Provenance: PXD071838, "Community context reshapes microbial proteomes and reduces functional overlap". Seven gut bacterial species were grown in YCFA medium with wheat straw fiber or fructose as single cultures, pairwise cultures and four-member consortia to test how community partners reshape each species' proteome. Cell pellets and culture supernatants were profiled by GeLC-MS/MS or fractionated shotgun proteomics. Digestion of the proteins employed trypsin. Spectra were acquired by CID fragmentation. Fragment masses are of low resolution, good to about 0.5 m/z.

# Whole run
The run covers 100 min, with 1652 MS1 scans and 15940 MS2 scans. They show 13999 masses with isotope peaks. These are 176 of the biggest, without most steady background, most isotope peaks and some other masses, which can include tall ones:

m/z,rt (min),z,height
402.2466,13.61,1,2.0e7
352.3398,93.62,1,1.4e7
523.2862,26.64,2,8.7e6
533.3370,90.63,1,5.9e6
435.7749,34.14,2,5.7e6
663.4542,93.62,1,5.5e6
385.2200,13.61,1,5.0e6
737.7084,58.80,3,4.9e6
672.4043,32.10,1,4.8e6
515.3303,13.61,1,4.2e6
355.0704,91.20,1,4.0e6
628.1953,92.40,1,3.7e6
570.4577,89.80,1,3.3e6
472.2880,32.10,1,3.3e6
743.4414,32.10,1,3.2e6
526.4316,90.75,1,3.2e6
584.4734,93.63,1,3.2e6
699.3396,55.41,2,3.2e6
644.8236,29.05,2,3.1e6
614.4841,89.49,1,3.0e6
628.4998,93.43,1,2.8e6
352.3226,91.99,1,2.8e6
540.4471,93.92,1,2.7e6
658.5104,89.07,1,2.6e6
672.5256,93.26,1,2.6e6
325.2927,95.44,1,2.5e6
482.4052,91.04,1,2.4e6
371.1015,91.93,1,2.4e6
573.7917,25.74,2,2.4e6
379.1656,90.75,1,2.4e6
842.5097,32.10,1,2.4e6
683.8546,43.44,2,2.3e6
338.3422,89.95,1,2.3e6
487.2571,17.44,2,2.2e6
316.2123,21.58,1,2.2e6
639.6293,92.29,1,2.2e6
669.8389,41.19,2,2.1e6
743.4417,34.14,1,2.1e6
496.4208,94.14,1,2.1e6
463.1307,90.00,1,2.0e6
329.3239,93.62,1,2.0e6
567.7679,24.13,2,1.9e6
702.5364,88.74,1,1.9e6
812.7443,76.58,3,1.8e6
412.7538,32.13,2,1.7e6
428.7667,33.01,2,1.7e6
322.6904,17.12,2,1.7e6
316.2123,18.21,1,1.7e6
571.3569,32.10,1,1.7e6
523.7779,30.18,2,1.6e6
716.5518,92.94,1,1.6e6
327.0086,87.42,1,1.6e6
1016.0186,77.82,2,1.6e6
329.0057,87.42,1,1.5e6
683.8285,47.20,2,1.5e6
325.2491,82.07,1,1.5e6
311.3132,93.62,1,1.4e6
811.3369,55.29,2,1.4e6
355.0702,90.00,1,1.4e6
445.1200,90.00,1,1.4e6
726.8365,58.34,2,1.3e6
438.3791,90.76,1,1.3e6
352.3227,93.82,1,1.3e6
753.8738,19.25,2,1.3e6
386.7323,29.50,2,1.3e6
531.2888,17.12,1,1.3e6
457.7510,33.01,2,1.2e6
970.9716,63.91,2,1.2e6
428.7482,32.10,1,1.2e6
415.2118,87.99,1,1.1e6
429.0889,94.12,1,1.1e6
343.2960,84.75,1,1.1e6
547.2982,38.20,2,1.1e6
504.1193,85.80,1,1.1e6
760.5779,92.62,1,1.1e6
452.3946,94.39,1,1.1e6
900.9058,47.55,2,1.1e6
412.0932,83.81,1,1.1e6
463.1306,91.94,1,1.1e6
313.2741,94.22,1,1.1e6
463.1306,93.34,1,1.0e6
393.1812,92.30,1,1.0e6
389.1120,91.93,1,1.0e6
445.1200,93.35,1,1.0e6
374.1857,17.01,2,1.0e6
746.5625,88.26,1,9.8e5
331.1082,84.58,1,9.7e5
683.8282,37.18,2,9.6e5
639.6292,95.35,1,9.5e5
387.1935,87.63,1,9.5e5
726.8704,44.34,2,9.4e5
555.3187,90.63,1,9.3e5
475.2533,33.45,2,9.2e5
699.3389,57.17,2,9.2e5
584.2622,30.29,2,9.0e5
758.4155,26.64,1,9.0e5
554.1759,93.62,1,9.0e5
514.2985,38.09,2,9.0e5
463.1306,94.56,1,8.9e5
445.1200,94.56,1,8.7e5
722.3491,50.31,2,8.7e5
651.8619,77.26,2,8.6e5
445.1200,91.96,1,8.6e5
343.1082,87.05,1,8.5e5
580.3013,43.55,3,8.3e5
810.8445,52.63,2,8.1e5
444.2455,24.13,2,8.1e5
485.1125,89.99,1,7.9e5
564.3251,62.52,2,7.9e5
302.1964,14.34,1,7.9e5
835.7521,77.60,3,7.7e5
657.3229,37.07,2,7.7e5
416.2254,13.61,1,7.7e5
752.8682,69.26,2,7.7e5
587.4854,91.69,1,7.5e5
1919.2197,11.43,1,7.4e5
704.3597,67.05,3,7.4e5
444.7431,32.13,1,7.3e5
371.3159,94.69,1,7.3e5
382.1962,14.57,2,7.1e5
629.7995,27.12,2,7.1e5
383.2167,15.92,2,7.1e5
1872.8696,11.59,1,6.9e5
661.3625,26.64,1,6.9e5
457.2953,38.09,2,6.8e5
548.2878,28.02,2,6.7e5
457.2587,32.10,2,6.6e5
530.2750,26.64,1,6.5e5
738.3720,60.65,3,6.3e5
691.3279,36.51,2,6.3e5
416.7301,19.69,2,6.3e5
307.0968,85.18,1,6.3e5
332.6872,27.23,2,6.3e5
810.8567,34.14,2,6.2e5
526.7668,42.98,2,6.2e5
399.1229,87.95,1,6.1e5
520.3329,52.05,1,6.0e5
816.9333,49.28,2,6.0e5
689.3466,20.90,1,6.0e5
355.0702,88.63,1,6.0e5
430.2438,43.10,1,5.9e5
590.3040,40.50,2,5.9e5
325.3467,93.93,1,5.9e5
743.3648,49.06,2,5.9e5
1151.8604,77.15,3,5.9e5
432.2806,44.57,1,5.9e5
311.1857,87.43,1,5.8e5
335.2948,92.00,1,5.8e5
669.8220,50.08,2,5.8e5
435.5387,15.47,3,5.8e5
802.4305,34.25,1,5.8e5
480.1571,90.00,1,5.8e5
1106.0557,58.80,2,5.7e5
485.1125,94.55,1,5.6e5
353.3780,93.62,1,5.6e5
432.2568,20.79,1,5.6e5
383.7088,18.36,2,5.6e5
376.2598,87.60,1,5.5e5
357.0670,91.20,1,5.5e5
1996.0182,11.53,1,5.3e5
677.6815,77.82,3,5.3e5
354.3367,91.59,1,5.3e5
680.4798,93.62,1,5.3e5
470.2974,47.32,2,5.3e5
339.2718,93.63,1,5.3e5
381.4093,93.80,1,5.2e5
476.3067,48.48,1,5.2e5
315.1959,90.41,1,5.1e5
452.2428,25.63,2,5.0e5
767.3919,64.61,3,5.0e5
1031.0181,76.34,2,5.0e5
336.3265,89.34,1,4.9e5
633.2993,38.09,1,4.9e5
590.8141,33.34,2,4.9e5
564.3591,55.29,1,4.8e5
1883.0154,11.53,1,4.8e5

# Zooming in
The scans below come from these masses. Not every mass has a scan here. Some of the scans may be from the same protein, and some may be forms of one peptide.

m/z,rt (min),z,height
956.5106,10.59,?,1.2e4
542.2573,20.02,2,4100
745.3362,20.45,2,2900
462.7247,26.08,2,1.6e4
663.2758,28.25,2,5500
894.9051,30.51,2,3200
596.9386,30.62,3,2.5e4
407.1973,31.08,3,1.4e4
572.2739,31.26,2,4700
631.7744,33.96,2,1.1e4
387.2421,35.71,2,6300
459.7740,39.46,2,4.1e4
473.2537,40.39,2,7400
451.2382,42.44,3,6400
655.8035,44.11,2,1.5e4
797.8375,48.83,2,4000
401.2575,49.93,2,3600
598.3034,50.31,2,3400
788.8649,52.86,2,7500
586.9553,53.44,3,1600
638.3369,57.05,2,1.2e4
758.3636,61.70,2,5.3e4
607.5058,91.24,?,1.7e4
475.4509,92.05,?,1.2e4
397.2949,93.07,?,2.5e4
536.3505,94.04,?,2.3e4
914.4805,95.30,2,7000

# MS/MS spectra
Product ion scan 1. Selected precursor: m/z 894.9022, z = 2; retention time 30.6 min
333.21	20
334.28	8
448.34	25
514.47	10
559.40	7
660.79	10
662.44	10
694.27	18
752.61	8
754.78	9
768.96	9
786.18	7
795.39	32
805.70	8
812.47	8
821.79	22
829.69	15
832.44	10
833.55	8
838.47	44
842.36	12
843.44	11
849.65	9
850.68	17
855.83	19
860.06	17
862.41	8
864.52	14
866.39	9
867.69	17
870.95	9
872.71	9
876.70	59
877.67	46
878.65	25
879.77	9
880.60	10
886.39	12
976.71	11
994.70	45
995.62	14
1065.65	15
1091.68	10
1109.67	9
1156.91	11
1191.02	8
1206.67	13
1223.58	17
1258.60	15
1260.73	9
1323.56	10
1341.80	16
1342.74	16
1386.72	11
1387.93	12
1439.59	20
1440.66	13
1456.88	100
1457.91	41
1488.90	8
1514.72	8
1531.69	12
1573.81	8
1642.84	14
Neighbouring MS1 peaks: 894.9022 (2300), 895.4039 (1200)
Sequence: ISTTYNDNRFEDGEK
Estimated confidence: 99%
Not ruled out: none
Protein: DUF3048 domain-containing protein (SAMN02745229_01244, A0A1M5X2G3, Butyrivibrio fibrisolvens)
Explained peaks: y3 333.21, y4 448.34, y7 880.60, y8 994.70, y9 1109.67, y10 1223.58, y11 1386.72, y11(2+) 694.27, y14(2+) 838.47, b7 795.39, b9 1065.65, b11 1341.80, b12 1456.88, b14 1642.84, y5-H2O 559.40, y7-H2O 862.41, y9-H2O 1091.68, y10-NH3 1206.67, y13-H2O(2+) 786.18, b6-H2O 662.44, b12-NH3 1439.59, y8 13C 995.62, b11 13C 1342.74, b12-NH3 13C 1440.66, b12 13C 1457.91

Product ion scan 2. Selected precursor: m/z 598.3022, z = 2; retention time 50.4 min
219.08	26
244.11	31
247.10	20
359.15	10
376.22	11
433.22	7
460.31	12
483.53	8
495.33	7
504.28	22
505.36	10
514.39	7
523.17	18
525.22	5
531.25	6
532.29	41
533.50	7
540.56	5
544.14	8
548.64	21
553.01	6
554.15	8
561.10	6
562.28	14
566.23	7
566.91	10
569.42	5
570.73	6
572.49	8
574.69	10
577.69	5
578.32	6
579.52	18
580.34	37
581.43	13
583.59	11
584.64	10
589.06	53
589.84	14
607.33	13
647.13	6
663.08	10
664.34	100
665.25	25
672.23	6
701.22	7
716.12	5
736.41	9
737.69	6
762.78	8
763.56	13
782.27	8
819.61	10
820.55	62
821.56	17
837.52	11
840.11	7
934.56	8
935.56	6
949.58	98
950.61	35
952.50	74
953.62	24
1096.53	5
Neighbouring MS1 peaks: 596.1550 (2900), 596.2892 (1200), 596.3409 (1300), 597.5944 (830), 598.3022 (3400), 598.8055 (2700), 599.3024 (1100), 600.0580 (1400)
Sequence: VFEGVGFTDPK
Estimated confidence: 99%
Not ruled out: none
Protein: Beta-galactosidase (SAMN02745229_02533, A0A1M5ZPK9, Butyrivibrio fibrisolvens)
Explained peaks: y2 244.11, y3 359.15, y4 460.31, y5 607.33, y6 664.34, y7 763.56, y8 820.55, y9 949.58, y10 1096.53, b2 247.10, b3 376.22, b4 433.22, b5 532.29, b7 736.41, b8 837.52, b9 952.50, b5-H2O 514.39, b9-H2O 934.56, a2 219.08, a5 504.28, precursor-H2O(2+) 589.06, y6 13C 665.25, y8 13C 821.56, b9-H2O 13C 935.56, y9 13C 950.61, b9 13C 953.62

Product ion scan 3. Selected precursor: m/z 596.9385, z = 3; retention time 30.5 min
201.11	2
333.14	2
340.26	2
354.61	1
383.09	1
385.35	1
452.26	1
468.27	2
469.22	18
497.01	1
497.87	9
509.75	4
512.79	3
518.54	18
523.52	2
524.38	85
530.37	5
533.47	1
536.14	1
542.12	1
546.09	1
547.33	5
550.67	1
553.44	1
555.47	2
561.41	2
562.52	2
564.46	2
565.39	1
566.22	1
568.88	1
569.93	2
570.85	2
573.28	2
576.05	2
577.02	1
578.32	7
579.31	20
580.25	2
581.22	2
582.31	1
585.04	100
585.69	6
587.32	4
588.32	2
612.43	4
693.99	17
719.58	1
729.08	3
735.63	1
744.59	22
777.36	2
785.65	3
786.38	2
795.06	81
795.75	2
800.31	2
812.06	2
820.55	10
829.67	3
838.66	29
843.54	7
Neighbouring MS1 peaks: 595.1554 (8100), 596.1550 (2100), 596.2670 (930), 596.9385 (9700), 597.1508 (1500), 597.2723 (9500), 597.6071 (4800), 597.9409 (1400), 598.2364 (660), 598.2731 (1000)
Sequence: ISTTYNDNRFEDGEK
Estimated confidence: 99%
Not ruled out: none
Protein: DUF3048 domain-containing protein (SAMN02745229_01244, A0A1M5X2G3, Butyrivibrio fibrisolvens)
Explained peaks: y8(2+) 497.87, y10(2+) 612.43, y11(2+) 693.99, y12(2+) 744.59, y13(2+) 795.06, y13(3+) 530.37, y14(2+) 838.66, b2 201.11, b12(2+) 729.08, b9-H2O(2+) or y13-H2O(3+) 524.38

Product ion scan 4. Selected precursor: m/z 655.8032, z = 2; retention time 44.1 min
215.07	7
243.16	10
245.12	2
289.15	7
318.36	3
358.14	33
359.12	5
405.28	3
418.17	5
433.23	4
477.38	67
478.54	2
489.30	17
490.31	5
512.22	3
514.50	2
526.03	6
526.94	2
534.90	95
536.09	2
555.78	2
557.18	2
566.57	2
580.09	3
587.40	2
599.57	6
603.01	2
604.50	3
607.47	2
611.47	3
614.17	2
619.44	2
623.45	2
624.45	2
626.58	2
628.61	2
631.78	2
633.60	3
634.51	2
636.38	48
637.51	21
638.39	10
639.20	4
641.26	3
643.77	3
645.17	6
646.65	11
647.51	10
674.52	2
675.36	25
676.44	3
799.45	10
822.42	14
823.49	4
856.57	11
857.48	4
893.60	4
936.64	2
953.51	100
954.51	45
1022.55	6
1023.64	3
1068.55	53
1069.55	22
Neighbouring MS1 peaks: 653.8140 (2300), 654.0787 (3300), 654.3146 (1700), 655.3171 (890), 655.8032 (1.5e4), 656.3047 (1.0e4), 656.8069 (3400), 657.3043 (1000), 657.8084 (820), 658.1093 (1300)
Sequence: LEDPGYFAENR
Estimated confidence: 99%
Not ruled out: none
Protein: Beta-galactosidase (SAMN02745229_02533, A0A1M5ZPK9, Butyrivibrio fibrisolvens)
Explained peaks: y2 289.15, y3 418.17, y4 489.30, y5 636.38, y6 799.45, y7 856.57, y8 953.51, y8(2+) 477.38, y9 1068.55, y9(2+) 534.90, b2 243.16, b3 358.14, b5 512.22, b6 675.36, b7 822.42, b8 893.60, b9 1022.55, precursor-H2O(2+) 646.65, b3 13C 359.12, y4 13C 490.31, y5 13C 637.51, b6 13C 676.44, b7 13C 823.49, y7 13C 857.48, y8 13C 954.51, b9 13C 1023.64, y9 13C 1069.55

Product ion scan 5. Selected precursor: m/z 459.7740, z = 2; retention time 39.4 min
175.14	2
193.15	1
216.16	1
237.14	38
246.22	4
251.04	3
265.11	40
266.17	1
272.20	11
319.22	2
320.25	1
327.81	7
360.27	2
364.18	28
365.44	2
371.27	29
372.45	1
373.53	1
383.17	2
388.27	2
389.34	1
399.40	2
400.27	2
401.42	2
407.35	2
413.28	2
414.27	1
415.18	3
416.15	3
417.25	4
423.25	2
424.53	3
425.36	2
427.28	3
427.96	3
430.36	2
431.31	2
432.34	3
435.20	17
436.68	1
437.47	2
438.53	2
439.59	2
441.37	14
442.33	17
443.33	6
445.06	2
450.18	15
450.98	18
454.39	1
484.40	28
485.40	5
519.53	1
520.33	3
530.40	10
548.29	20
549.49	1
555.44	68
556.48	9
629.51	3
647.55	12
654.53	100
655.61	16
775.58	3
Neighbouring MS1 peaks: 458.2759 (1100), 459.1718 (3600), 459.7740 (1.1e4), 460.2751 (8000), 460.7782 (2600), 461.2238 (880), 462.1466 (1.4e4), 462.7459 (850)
Sequence: TYVALVPR
Estimated confidence: 99%
Not ruled out: none
Protein: DUF3048 domain-containing protein (SAMN02745229_01244, A0A1M5X2G3, Butyrivibrio fibrisolvens)
Explained peaks: y2 272.20, y3 371.27, y4 484.40, y5 555.44, y6 654.53, y6(2+) 327.81, b2 265.11, b3 364.18, b4 435.20, b5 548.29, b6 647.55, b4-H2O 417.25, b5-H2O 530.40, b6-H2O 629.51, a2 237.14, a4 407.35, a5 520.33, precursor-H2O(2+) 450.98, y3 13C 372.45, y4 13C 485.40, b5 13C 549.49, y5 13C 556.48, y6 13C 655.61

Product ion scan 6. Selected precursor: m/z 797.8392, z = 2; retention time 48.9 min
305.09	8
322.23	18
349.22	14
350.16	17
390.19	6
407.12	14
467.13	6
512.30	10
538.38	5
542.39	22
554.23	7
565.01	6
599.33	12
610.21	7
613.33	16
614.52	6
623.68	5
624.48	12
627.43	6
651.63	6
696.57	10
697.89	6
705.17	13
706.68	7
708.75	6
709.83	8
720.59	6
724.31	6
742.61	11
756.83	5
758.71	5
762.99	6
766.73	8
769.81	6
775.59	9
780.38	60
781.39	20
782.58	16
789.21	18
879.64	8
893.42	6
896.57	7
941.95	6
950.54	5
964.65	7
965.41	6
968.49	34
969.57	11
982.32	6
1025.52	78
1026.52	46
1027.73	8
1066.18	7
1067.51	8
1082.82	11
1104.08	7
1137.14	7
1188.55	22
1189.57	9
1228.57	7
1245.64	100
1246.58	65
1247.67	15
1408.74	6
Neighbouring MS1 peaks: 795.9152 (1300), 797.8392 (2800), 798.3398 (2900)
Sequence: WYGYGPEETYSDK
Estimated confidence: 99%
Not ruled out: none
Protein: Beta-galactosidase (SAMN02745229_02533, A0A1M5ZPK9, Butyrivibrio fibrisolvens)
Explained peaks: y3 349.22, y4 512.30, y5 613.33, y8 968.49, y9 1025.52, y10 1188.55, y11 1245.64, y12 1408.74, y12(2+) 705.17, b2 350.16, b3 407.12, b5 627.43, b8 982.32, y8-H2O 950.54, b3-NH3 390.19, a2 322.23, a4 542.39, a5 599.33, precursor-H2O(2+) 789.21, y5 13C 614.52, y8 13C 969.57, y9 13C 1026.52, y10 13C 1189.57

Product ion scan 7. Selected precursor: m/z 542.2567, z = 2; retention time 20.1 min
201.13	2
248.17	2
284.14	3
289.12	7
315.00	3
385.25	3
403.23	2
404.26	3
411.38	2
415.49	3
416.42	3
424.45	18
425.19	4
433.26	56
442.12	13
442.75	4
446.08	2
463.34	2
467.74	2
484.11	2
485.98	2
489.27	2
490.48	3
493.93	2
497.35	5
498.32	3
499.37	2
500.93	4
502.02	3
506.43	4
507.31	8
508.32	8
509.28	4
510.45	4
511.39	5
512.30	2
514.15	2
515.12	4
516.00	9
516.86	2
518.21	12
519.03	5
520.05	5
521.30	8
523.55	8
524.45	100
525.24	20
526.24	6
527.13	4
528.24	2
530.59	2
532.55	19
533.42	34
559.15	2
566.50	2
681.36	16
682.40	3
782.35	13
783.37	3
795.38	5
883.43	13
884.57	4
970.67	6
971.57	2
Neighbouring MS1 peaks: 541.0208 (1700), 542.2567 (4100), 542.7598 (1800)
Relative to scan 1, the neutral mass is about 705.29 Da lighter. Recurring here: scan 1's b7. Shifted by that mass: scan 1's y8 to 289.12 (y2 here), y9 to 404.26 (y3 here), y10 to 518.21 (y4 here), y11 to 681.36 (y5 here).
Sequence: ISTTYNDNR
Estimated confidence: 99%
Not ruled out: none
Protein: DUF3048 domain-containing protein (SAMN02745229_01244, A0A1M5X2G3, Butyrivibrio fibrisolvens)
Explained peaks: y2 289.12, y3 404.26, y4 518.21, y5 681.36, y6 782.35, y7 883.43, y7(2+) 442.12, b2 201.13, b4 403.23, b7 795.38, y7-H2O(2+) 433.26, b3-H2O 284.14, b4-H2O 385.25, precursor-H2O(2+) 533.42, y4 13C 519.03, y5 13C 682.40, y6 13C 783.37, y7 13C 884.57

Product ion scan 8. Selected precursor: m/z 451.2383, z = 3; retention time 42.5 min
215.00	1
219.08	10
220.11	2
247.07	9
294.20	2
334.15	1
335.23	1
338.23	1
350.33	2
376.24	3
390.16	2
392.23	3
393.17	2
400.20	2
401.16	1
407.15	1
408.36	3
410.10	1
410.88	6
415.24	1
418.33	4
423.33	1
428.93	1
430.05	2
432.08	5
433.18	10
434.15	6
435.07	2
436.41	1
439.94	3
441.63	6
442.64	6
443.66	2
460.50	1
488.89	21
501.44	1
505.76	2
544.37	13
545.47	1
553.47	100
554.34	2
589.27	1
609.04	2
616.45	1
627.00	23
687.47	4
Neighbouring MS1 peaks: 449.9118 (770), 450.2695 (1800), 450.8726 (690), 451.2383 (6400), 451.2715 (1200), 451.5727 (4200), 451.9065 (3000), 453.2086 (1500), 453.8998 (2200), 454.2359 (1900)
Compared with scan 2, the neutral mass is about 156.10 Da heavier. The peaks in common include that scan's b2, b3 and b4.
Sequence: VFEGVGFTDPKR
Estimated confidence: 95%
Not ruled out: none
Protein: Beta-galactosidase (SAMN02745229_02533, A0A1M5ZPK9, Butyrivibrio fibrisolvens)
Explained peaks: y9(2+) 488.89, y10(2+) 553.47, y11(2+) 627.00, y11(3+) 418.33, b2 247.07, b3 376.24, b4 433.18, y10-H2O(2+) 544.37, a2 219.08

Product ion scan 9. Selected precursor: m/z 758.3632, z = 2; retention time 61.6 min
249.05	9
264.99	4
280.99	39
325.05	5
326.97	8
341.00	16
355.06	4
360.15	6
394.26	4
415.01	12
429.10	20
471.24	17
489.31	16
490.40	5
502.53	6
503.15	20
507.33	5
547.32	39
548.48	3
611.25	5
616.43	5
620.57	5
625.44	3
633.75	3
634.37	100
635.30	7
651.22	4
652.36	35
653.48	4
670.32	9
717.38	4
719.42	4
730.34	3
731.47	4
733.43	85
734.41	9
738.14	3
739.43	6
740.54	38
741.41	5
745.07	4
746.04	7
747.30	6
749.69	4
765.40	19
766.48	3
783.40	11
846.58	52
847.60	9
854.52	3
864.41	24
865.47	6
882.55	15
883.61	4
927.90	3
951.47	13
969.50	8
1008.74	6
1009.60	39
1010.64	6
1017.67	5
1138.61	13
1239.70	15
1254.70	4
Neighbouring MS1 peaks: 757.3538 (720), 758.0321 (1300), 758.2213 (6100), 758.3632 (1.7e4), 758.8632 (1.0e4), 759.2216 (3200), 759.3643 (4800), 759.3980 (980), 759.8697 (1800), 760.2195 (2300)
Sequence: EFTEYIVSGDLDK
Estimated confidence: 99%
Not ruled out: none
Protein: DUF3048 domain-containing protein (SAMN02745229_01244, A0A1M5X2G3, Butyrivibrio fibrisolvens)
Explained peaks: y5 547.32, y6 634.37, y7 733.43, y8 846.58, y9 1009.60, y10 1138.61, y11 1239.70, b4 507.33, b5 670.32, b6 783.40, b7 882.55, b8 969.50, b11 1254.70, y6-H2O 616.43, y8-H2O(2+) 415.01, b3-H2O 360.15, b4-H2O 489.31, b5-H2O 652.36, b6-H2O 765.40, b7-H2O 864.41, b8-H2O 951.47, a2 249.05, a7 854.52, y5 13C 548.48, y6 13C 635.30, b5-H2O 13C 653.48, y7 13C 734.41, b6-H2O 13C 766.48, y8 13C 847.60, b7-H2O 13C 865.47, b7 13C 883.61, y9 13C 1010.64

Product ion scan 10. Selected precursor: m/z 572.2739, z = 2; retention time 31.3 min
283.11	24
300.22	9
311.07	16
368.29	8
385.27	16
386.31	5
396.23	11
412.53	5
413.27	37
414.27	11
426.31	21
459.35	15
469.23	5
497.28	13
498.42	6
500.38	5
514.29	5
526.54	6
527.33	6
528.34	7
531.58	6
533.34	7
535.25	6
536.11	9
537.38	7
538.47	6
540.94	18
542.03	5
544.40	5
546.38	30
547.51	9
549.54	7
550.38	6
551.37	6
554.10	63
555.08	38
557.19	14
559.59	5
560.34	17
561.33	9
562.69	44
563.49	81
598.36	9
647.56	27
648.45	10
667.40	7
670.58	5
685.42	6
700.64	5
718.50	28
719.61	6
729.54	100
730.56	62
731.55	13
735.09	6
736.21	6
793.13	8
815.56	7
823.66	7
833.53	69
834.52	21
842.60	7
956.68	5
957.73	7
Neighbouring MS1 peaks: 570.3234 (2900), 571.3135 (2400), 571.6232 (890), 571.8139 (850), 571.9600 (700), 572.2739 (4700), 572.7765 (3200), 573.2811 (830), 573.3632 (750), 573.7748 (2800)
Sequence: FYDATSGQVR
Estimated confidence: 99%
Not ruled out: none
Protein: ABC-type multidrug transport system, ATPase and permease component (SAMN02745229_04036, A0A1M6G6D9, Butyrivibrio fibrisolvens)
Explained peaks: y4 459.35, y5 546.38, y6 647.56, y7 718.50, y8 833.53, b3 426.31, b4 497.28, b5 598.36, b6 685.42, y3-NH3 385.27, y5-H2O 528.34, y8-H2O 815.56, b6-H2O 667.40, a2 283.11, a4 469.23, precursor-H2O(2+) 563.49, y3-NH3 13C 386.31, b4 13C 498.42, y5 13C 547.51, y6 13C 648.45, y7 13C 719.61, y8 13C 834.52

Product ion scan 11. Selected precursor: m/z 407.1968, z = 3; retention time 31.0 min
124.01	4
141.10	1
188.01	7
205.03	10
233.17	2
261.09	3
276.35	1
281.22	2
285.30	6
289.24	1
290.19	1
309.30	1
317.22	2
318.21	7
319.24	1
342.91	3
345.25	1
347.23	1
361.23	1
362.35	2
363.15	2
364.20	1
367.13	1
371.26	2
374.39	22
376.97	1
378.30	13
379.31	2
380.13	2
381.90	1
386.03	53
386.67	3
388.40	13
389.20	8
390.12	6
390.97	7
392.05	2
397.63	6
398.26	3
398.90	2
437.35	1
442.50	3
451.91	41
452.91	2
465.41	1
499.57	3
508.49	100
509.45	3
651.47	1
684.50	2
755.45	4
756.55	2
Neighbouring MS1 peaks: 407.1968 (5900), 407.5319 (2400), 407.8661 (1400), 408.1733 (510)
Sequence: GM(ox)LFADDHVAK
Estimated confidence: 99%
Not ruled out: none
Protein: Uncharacterized membrane protein (SAMN02745229_01765, A0A1M5YVX4, Butyrivibrio fibrisolvens)
Explained peaks: y5(2+) 285.30, y6(2+) 342.91, y7 755.45, y7(2+) 378.30, y8(2+) 451.91, y9(2+) 508.49, y10(3+) 388.40, b2 205.03, b3 318.21, y7 13C 756.55

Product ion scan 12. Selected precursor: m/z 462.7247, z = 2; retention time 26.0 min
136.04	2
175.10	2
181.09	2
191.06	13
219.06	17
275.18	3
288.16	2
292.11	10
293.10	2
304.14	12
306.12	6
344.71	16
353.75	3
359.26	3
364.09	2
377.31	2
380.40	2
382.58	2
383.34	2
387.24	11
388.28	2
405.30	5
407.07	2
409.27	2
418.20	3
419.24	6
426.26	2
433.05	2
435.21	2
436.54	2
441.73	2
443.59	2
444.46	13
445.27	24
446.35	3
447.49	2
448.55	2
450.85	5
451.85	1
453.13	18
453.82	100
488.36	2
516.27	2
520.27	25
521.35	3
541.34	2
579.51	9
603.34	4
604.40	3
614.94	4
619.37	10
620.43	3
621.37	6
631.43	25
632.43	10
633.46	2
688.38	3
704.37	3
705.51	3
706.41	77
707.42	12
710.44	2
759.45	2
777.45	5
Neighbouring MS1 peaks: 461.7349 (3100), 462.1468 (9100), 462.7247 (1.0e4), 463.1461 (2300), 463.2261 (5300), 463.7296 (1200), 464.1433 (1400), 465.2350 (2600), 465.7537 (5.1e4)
Sequence: FASVTDER
Estimated confidence: 99%
Not ruled out: none
Protein: Beta-galactosidase (SAMN02745229_02533, A0A1M5ZPK9, Butyrivibrio fibrisolvens)
Explained peaks: y1 175.10, y2 304.14, y3 419.24, y4 520.27, y5 619.37, y6 706.41, y6(2+) 353.75, y7 777.45, b2 219.06, b3 306.12, b4 405.30, b6 621.37, y6-H2O 688.38, y6-H2O(2+) 344.71, b3-H2O 288.16, b4-H2O 387.24, b6-H2O 603.34, a2 191.06, precursor-H2O(2+) 453.82, b4-H2O 13C 388.28, y4 13C 521.35, y5 13C 620.43, y6 13C 707.42

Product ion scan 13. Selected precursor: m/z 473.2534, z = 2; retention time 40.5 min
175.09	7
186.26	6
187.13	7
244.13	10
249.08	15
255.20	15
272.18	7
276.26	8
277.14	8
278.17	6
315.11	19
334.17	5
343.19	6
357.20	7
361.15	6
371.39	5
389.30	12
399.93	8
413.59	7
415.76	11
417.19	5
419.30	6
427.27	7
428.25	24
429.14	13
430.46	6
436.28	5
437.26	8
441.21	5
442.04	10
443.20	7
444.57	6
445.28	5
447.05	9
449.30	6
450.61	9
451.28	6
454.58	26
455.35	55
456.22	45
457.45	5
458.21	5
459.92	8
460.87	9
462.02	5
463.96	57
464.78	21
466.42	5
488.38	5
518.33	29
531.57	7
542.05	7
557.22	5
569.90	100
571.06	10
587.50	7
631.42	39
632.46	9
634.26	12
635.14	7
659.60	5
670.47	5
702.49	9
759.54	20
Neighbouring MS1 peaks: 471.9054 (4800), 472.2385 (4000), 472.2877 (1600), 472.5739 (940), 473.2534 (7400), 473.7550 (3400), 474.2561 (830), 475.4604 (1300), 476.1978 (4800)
Sequence: DAGALELTR
Estimated confidence: 99%
Not ruled out: none
Protein: Carbohydrate diacid regulator (SAMN02745229_02065, A0A1M5Z8H9, Butyrivibrio fibrisolvens)
Explained peaks: y1 175.09, y2 276.26, y3 389.30, y4 518.33, y5 631.42, y6 702.49, y7 759.54, y8(2+) 415.76, b2 187.13, b3 244.13, b4 315.11, b5 428.25, b6 557.22, b7 670.47, precursor-H2O(2+) 463.96, y5 13C 632.46

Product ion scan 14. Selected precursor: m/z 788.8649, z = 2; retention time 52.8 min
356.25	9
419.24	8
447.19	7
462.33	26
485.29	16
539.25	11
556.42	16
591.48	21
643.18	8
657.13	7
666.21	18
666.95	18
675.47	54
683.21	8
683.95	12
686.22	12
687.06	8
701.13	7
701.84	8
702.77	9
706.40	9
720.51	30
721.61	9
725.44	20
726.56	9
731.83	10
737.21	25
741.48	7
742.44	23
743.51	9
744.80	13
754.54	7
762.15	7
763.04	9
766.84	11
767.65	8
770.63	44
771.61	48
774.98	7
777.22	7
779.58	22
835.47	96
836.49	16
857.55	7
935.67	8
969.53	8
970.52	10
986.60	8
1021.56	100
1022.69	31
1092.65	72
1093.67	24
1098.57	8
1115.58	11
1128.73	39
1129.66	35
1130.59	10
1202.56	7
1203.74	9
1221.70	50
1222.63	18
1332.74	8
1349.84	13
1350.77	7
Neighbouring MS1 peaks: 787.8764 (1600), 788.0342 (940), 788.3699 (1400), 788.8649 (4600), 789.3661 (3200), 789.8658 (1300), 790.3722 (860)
Sequence: NLQEAWDEESSLR
Estimated confidence: 99%
Not ruled out: none
Protein: Beta-galactosidase (SAMN02745229_02533, A0A1M5ZPK9, Butyrivibrio fibrisolvens)
Explained peaks: y4 462.33, y5 591.48, y6 720.51, y7 835.47, y8 1021.56, y9 1092.65, y10 1221.70, y11 1349.84, y11(2+) 675.47, b3 356.25, b4 485.29, b5 556.42, b6 742.44, b7 857.55, b8 986.60, b9 1115.58, b10 1202.56, y11-NH3 1332.74, b6-NH3 725.44, b8-NH3 969.53, b9-NH3 1098.57, y6 13C 721.61, b6-NH3 13C 726.56, b6 13C 743.51, y7 13C 836.49, y8 13C 1022.69, y9 13C 1093.67, y10 13C 1222.63, y11 13C 1350.77

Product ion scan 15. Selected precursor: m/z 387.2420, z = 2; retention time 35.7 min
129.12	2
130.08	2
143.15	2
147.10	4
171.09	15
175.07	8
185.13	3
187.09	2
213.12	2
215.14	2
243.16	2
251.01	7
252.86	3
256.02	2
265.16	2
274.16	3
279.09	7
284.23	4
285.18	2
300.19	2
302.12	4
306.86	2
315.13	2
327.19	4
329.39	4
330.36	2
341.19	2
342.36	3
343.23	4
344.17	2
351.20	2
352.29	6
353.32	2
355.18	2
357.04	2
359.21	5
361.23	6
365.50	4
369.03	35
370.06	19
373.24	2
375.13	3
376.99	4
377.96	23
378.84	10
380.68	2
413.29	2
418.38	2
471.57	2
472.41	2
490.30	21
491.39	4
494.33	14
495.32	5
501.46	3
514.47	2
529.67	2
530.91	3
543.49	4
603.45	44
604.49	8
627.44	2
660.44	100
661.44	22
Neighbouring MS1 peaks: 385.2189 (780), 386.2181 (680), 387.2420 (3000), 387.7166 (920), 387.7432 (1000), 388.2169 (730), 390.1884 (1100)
Sequence: IGIETIK
Estimated confidence: 90%
Not ruled out: none
Protein: UDP-N-acetylglucosamine/UDP-N-acetylgalactosamine diphosphorylase (SAMN02745229_03252, A0A1M6BYT4, Butyrivibrio fibrisolvens)
Explained peaks: y1 147.10, y3 361.23, y4 490.30, y5 603.45, y6 660.44, b2 171.09, b3 284.23, b4 413.29, b6 627.44, y1-H2O 129.12, y3-H2O 343.23, a2 143.15, precursor-H2O(2+) 377.96, y4 13C 491.39, y5 13C 604.49, y6 13C 661.44

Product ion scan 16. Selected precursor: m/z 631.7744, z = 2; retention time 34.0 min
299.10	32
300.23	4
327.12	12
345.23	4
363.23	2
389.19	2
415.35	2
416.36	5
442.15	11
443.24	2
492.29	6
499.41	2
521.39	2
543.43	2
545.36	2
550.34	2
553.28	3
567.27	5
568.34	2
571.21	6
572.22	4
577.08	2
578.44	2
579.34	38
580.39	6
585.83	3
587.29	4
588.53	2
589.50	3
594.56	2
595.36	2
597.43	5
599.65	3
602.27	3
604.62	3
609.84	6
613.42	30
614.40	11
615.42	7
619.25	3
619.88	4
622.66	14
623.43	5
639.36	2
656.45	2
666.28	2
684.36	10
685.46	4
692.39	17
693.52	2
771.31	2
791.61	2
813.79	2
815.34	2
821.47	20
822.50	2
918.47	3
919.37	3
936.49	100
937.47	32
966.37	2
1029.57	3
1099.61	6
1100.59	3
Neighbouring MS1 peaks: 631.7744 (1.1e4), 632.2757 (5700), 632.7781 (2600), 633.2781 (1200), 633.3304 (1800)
Sequence: YYDELSEESK
Estimated confidence: 99%
Not ruled out: none
Protein: UDP-N-acetylglucosamine/UDP-N-acetylgalactosamine diphosphorylase (SAMN02745229_03252, A0A1M6BYT4, Butyrivibrio fibrisolvens)
Explained peaks: y3 363.23, y4 492.29, y5 579.34, y6 692.39, y7 821.47, y8 936.49, y9 1099.61, y9(2+) 550.34, b2 327.12, b3 442.15, b4 571.21, b5 684.36, b6 771.31, b8 1029.57, y3-H2O 345.23, y8-H2O 918.47, b4-H2O 553.28, b5-H2O 666.28, a2 299.10, precursor-H2O(2+) 622.66, b3 13C 443.24, y5 13C 580.39, b5 13C 685.46, y6 13C 693.52, y7 13C 822.50, y8 13C 937.47, y9 13C 1100.59

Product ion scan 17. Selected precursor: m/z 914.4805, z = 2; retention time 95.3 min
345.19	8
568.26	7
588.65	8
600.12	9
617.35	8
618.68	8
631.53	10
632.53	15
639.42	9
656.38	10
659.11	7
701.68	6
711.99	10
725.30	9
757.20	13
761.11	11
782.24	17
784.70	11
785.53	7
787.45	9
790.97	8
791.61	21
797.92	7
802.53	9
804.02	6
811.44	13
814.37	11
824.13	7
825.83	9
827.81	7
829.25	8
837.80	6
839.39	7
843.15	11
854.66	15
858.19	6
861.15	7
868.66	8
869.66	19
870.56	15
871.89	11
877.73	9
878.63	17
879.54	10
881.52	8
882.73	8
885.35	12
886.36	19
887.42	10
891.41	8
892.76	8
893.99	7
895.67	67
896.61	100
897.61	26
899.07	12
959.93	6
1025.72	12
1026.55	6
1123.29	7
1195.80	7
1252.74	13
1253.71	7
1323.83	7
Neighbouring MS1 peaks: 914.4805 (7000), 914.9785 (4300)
Sequence: FVIGSAGGIDVTATLDYK with an M+1 precursor
Estimated confidence: 85%
Not ruled out: none of these - 15%
Protein: Cytosol non-specific dipeptidase (PRMUPPPA20_20990, A0AA37I1U1, Xylanibacter ruminicola)
Explained peaks: y5 639.42, y7 811.44, y9 1025.72, y11 1195.80, y12 1252.74, y13 1323.83, y16(2+) 790.97, b7 632.53, b9 802.53, y9 13C 1026.55, y12 13C 1253.71

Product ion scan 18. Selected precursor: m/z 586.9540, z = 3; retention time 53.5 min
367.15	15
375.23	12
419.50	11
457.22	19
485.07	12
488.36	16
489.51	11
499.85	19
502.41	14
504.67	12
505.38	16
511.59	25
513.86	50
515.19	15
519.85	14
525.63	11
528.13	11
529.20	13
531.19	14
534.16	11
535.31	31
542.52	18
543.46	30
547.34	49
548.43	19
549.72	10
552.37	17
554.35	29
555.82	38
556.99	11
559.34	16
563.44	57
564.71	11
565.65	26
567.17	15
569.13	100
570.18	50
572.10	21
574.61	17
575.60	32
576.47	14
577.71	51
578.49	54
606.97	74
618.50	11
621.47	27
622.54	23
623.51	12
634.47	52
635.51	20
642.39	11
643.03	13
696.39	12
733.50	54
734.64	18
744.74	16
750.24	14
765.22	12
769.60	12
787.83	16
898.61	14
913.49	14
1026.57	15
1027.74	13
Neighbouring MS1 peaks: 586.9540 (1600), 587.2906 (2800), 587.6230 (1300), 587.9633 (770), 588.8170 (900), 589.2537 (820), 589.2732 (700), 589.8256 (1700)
Against scan 9, this peptide measures about 243.13 Da heavier. Shared peaks include scan 9's y5, y6 and y7. Moved by the same mass: that scan's b5 to 913.49 (b7 here), b6 to 1026.57 (b8 here).
Sequence: SREFTEYIVSGDLDK
Estimated confidence: 90%
Not ruled out: none
Protein: DUF3048 domain-containing protein (SAMN02745229_01244, A0A1M5X2G3, Butyrivibrio fibrisolvens)
Explained peaks: y3 375.23, y5 547.34, y6 634.47, y7 733.50, b5 621.47, b7 913.49, b8 1026.57, b8(2+) 513.86, b9(2+) 563.44, b10(2+) 606.97, b4-H2O 502.41, y5 13C 548.43, y7 13C 734.64

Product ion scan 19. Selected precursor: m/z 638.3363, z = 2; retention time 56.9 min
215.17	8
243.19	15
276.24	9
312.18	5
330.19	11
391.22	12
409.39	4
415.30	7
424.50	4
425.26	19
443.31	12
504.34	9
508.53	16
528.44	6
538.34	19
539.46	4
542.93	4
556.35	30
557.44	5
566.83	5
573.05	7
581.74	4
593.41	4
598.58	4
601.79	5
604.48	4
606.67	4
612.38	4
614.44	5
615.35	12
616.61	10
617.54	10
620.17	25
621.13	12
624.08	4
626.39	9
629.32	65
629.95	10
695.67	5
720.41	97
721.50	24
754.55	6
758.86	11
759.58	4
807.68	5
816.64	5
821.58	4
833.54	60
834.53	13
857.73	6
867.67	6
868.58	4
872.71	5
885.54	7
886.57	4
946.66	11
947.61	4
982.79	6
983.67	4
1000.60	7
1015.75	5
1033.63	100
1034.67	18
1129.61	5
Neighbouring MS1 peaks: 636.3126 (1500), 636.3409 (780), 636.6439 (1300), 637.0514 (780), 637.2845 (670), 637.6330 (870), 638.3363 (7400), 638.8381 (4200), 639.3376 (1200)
Sequence: LESLISEIDEK
Estimated confidence: 99%
Not ruled out: none
Protein: Arginine--tRNA ligase (argS, A0A1M5ZLJ9, Butyrivibrio fibrisolvens)
Explained peaks: y2 276.24, y3 391.22, y4 504.34, y6 720.41, y7 833.54, y8 946.66, y9 1033.63, b2 243.19, b3 330.19, b4 443.31, b5 556.35, b8 885.54, b9 1000.60, b10 1129.61, y5-H2O 615.35, y9-H2O(2+) 508.53, b3-H2O 312.18, b4-H2O 425.26, b5-H2O 538.34, b7-H2O 754.55, b8-H2O 867.67, a2 215.17, a4 415.30, a5 528.44, precursor-H2O(2+) 629.32, b5-H2O 13C 539.46, b5 13C 557.44, y6 13C 721.50, y7 13C 834.53, b8-H2O 13C 868.58, b8 13C 886.57, y8 13C 947.61, y9 13C 1034.67

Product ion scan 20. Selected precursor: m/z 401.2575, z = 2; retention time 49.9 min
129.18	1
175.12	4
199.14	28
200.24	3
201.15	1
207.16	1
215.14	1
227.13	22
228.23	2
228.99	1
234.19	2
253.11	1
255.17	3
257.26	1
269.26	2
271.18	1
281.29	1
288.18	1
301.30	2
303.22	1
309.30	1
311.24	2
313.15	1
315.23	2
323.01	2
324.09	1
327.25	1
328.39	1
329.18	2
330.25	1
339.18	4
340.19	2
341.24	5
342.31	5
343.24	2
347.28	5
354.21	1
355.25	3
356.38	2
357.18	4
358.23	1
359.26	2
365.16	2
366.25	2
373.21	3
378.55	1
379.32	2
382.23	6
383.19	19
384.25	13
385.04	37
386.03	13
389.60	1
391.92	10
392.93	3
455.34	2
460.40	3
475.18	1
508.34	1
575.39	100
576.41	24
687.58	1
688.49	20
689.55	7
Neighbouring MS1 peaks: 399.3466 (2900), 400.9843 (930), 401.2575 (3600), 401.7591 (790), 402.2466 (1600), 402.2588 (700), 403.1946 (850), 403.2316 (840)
Sequence: ILDLISK
Estimated confidence: 98%
Not ruled out: none
Protein: Arginine--tRNA ligase (argS, A0A1M5ZLJ9, Butyrivibrio fibrisolvens)
Explained peaks: y3 347.28, y4 460.40, y5 575.39, y6 688.49, b2 227.13, b3 342.31, b4 455.34, a2 199.14, y5 13C 576.41, y6 13C 689.55

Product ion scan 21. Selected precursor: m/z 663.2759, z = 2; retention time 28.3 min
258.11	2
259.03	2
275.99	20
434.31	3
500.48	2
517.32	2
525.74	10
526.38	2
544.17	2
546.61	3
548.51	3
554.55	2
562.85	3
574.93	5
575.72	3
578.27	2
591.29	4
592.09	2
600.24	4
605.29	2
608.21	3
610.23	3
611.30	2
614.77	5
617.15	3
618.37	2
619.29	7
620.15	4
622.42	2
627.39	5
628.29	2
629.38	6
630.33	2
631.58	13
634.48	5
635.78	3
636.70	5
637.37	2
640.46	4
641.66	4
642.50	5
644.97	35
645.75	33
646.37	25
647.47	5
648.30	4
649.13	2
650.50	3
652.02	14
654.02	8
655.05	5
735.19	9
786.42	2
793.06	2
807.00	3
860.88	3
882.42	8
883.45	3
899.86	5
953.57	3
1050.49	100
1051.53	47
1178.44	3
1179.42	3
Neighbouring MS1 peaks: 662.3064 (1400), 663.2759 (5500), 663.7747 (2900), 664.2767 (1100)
Sequence: no peptide assigned

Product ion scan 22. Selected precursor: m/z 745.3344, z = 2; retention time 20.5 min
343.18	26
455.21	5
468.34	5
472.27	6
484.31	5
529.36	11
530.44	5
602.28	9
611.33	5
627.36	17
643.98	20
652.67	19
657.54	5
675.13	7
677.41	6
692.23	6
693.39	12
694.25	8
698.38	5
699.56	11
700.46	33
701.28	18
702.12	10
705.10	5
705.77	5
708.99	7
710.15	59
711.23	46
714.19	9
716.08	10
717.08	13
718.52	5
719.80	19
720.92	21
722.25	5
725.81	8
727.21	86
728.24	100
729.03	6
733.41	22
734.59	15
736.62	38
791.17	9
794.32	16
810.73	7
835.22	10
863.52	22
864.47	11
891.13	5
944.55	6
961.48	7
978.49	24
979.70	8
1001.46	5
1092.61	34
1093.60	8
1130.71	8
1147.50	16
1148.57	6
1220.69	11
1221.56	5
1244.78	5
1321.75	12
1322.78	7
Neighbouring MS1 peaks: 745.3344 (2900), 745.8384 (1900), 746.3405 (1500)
Sequence: APTQNDYGNGEPAR
Estimated confidence: 99%
Not ruled out: none
Protein: Beta-galactosidase (SAMN02745229_02533, A0A1M5ZPK9, Butyrivibrio fibrisolvens)
Explained peaks: y3 343.18, y4 472.27, y5 529.36, y7 700.46, y8 863.52, y9 978.49, y10 1092.61, y11 1220.69, y12 1321.75, y13(2+) 710.15, b6 627.36, b11 1147.50, y4-NH3 455.21, b9-NH3 944.55, b10-NH3 1001.46, a5 484.31, precursor-H2O(2+) 736.62, y5 13C 530.44, y7 13C 701.28, y8 13C 864.47, y10 13C 1093.60, b11 13C 1148.57, y11 13C 1221.56, y12 13C 1322.78

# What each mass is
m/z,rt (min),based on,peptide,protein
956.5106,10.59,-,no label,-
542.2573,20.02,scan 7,ISTTYNDNR,DUF3048 domain-containing protein (A0A1M5X2G3)
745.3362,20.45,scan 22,APTQNDYGNGEPAR,Beta-galactosidase (A0A1M5ZPK9)
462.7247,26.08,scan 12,FASVTDER,Beta-galactosidase (A0A1M5ZPK9)
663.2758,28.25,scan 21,no label,-
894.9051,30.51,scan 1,ISTTYNDNRFEDGEK,DUF3048 domain-containing protein (A0A1M5X2G3)
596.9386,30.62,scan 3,ISTTYNDNRFEDGEK,DUF3048 domain-containing protein (A0A1M5X2G3)
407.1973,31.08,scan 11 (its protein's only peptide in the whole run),GM(ox)LFADDHVAK,Uncharacterized membrane protein (A0A1M5YVX4) (rests on one peptide)
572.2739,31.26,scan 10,FYDATSGQVR,"ABC-type multidrug transport system, ATPase and permease component (A0A1M6G6D9)"
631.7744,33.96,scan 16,YYDELSEESK,UDP-N-acetylglucosamine/UDP-N-acetylgalactosamine diphosphorylase (A0A1M6BYT4)
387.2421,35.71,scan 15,IGIETIK,UDP-N-acetylglucosamine/UDP-N-acetylgalactosamine diphosphorylase (A0A1M6BYT4)
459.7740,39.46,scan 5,TYVALVPR,DUF3048 domain-containing protein (A0A1M5X2G3)
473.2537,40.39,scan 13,DAGALELTR,Carbohydrate diacid regulator (A0A1M5Z8H9)
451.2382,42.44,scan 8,VFEGVGFTDPKR,Beta-galactosidase (A0A1M5ZPK9)
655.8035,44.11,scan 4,LEDPGYFAENR,Beta-galactosidase (A0A1M5ZPK9)
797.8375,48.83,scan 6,WYGYGPEETYSDK,Beta-galactosidase (A0A1M5ZPK9)
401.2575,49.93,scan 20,ILDLISK,argS
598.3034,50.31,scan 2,VFEGVGFTDPK,Beta-galactosidase (A0A1M5ZPK9)
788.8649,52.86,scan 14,NLQEAWDEESSLR,Beta-galactosidase (A0A1M5ZPK9)
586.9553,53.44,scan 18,SREFTEYIVSGDLDK,DUF3048 domain-containing protein (A0A1M5X2G3)
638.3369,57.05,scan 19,LESLISEIDEK,argS
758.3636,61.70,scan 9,EFTEYIVSGDLDK,DUF3048 domain-containing protein (A0A1M5X2G3)
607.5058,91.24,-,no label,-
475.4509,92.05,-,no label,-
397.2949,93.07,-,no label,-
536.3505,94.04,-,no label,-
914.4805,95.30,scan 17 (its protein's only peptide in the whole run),FVIGSAGGIDVTATLDYK with an M+1 precursor,Cytosol non-specific dipeptidase (A0AA37I1U1) (rests on one peptide)

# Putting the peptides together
- Scans 1, 3, 5, 7, 9 and 18: 5 peptides of DUF3048 domain-containing protein (SAMN02745229_01244, A0A1M5X2G3, Butyrivibrio fibrisolvens). These scans cover residues 198-212, 219-233 and 371-378 of its 387 residues.
- Scans 2, 4, 6, 8, 12, 14 and 22: 7 peptides of Beta-galactosidase (SAMN02745229_02533, A0A1M5ZPK9, Butyrivibrio fibrisolvens). These scans cover residues 9-19, 31-43, 291-302, 840-853, 953-965 and 999-1006 of its 1089 residues.
- Scans 15 and 16: 2 peptides of UDP-N-acetylglucosamine/UDP-N-acetylgalactosamine diphosphorylase (SAMN02745229_03252, A0A1M6BYT4, Butyrivibrio fibrisolvens). These scans cover residues 21-30 and 81-87 of its 409 residues.
- Scans 19 and 20: 2 peptides of Arginine--tRNA ligase (argS, A0A1M5ZLJ9, Butyrivibrio fibrisolvens). These scans cover residues 4-10 and 401-411 of its 590 residues.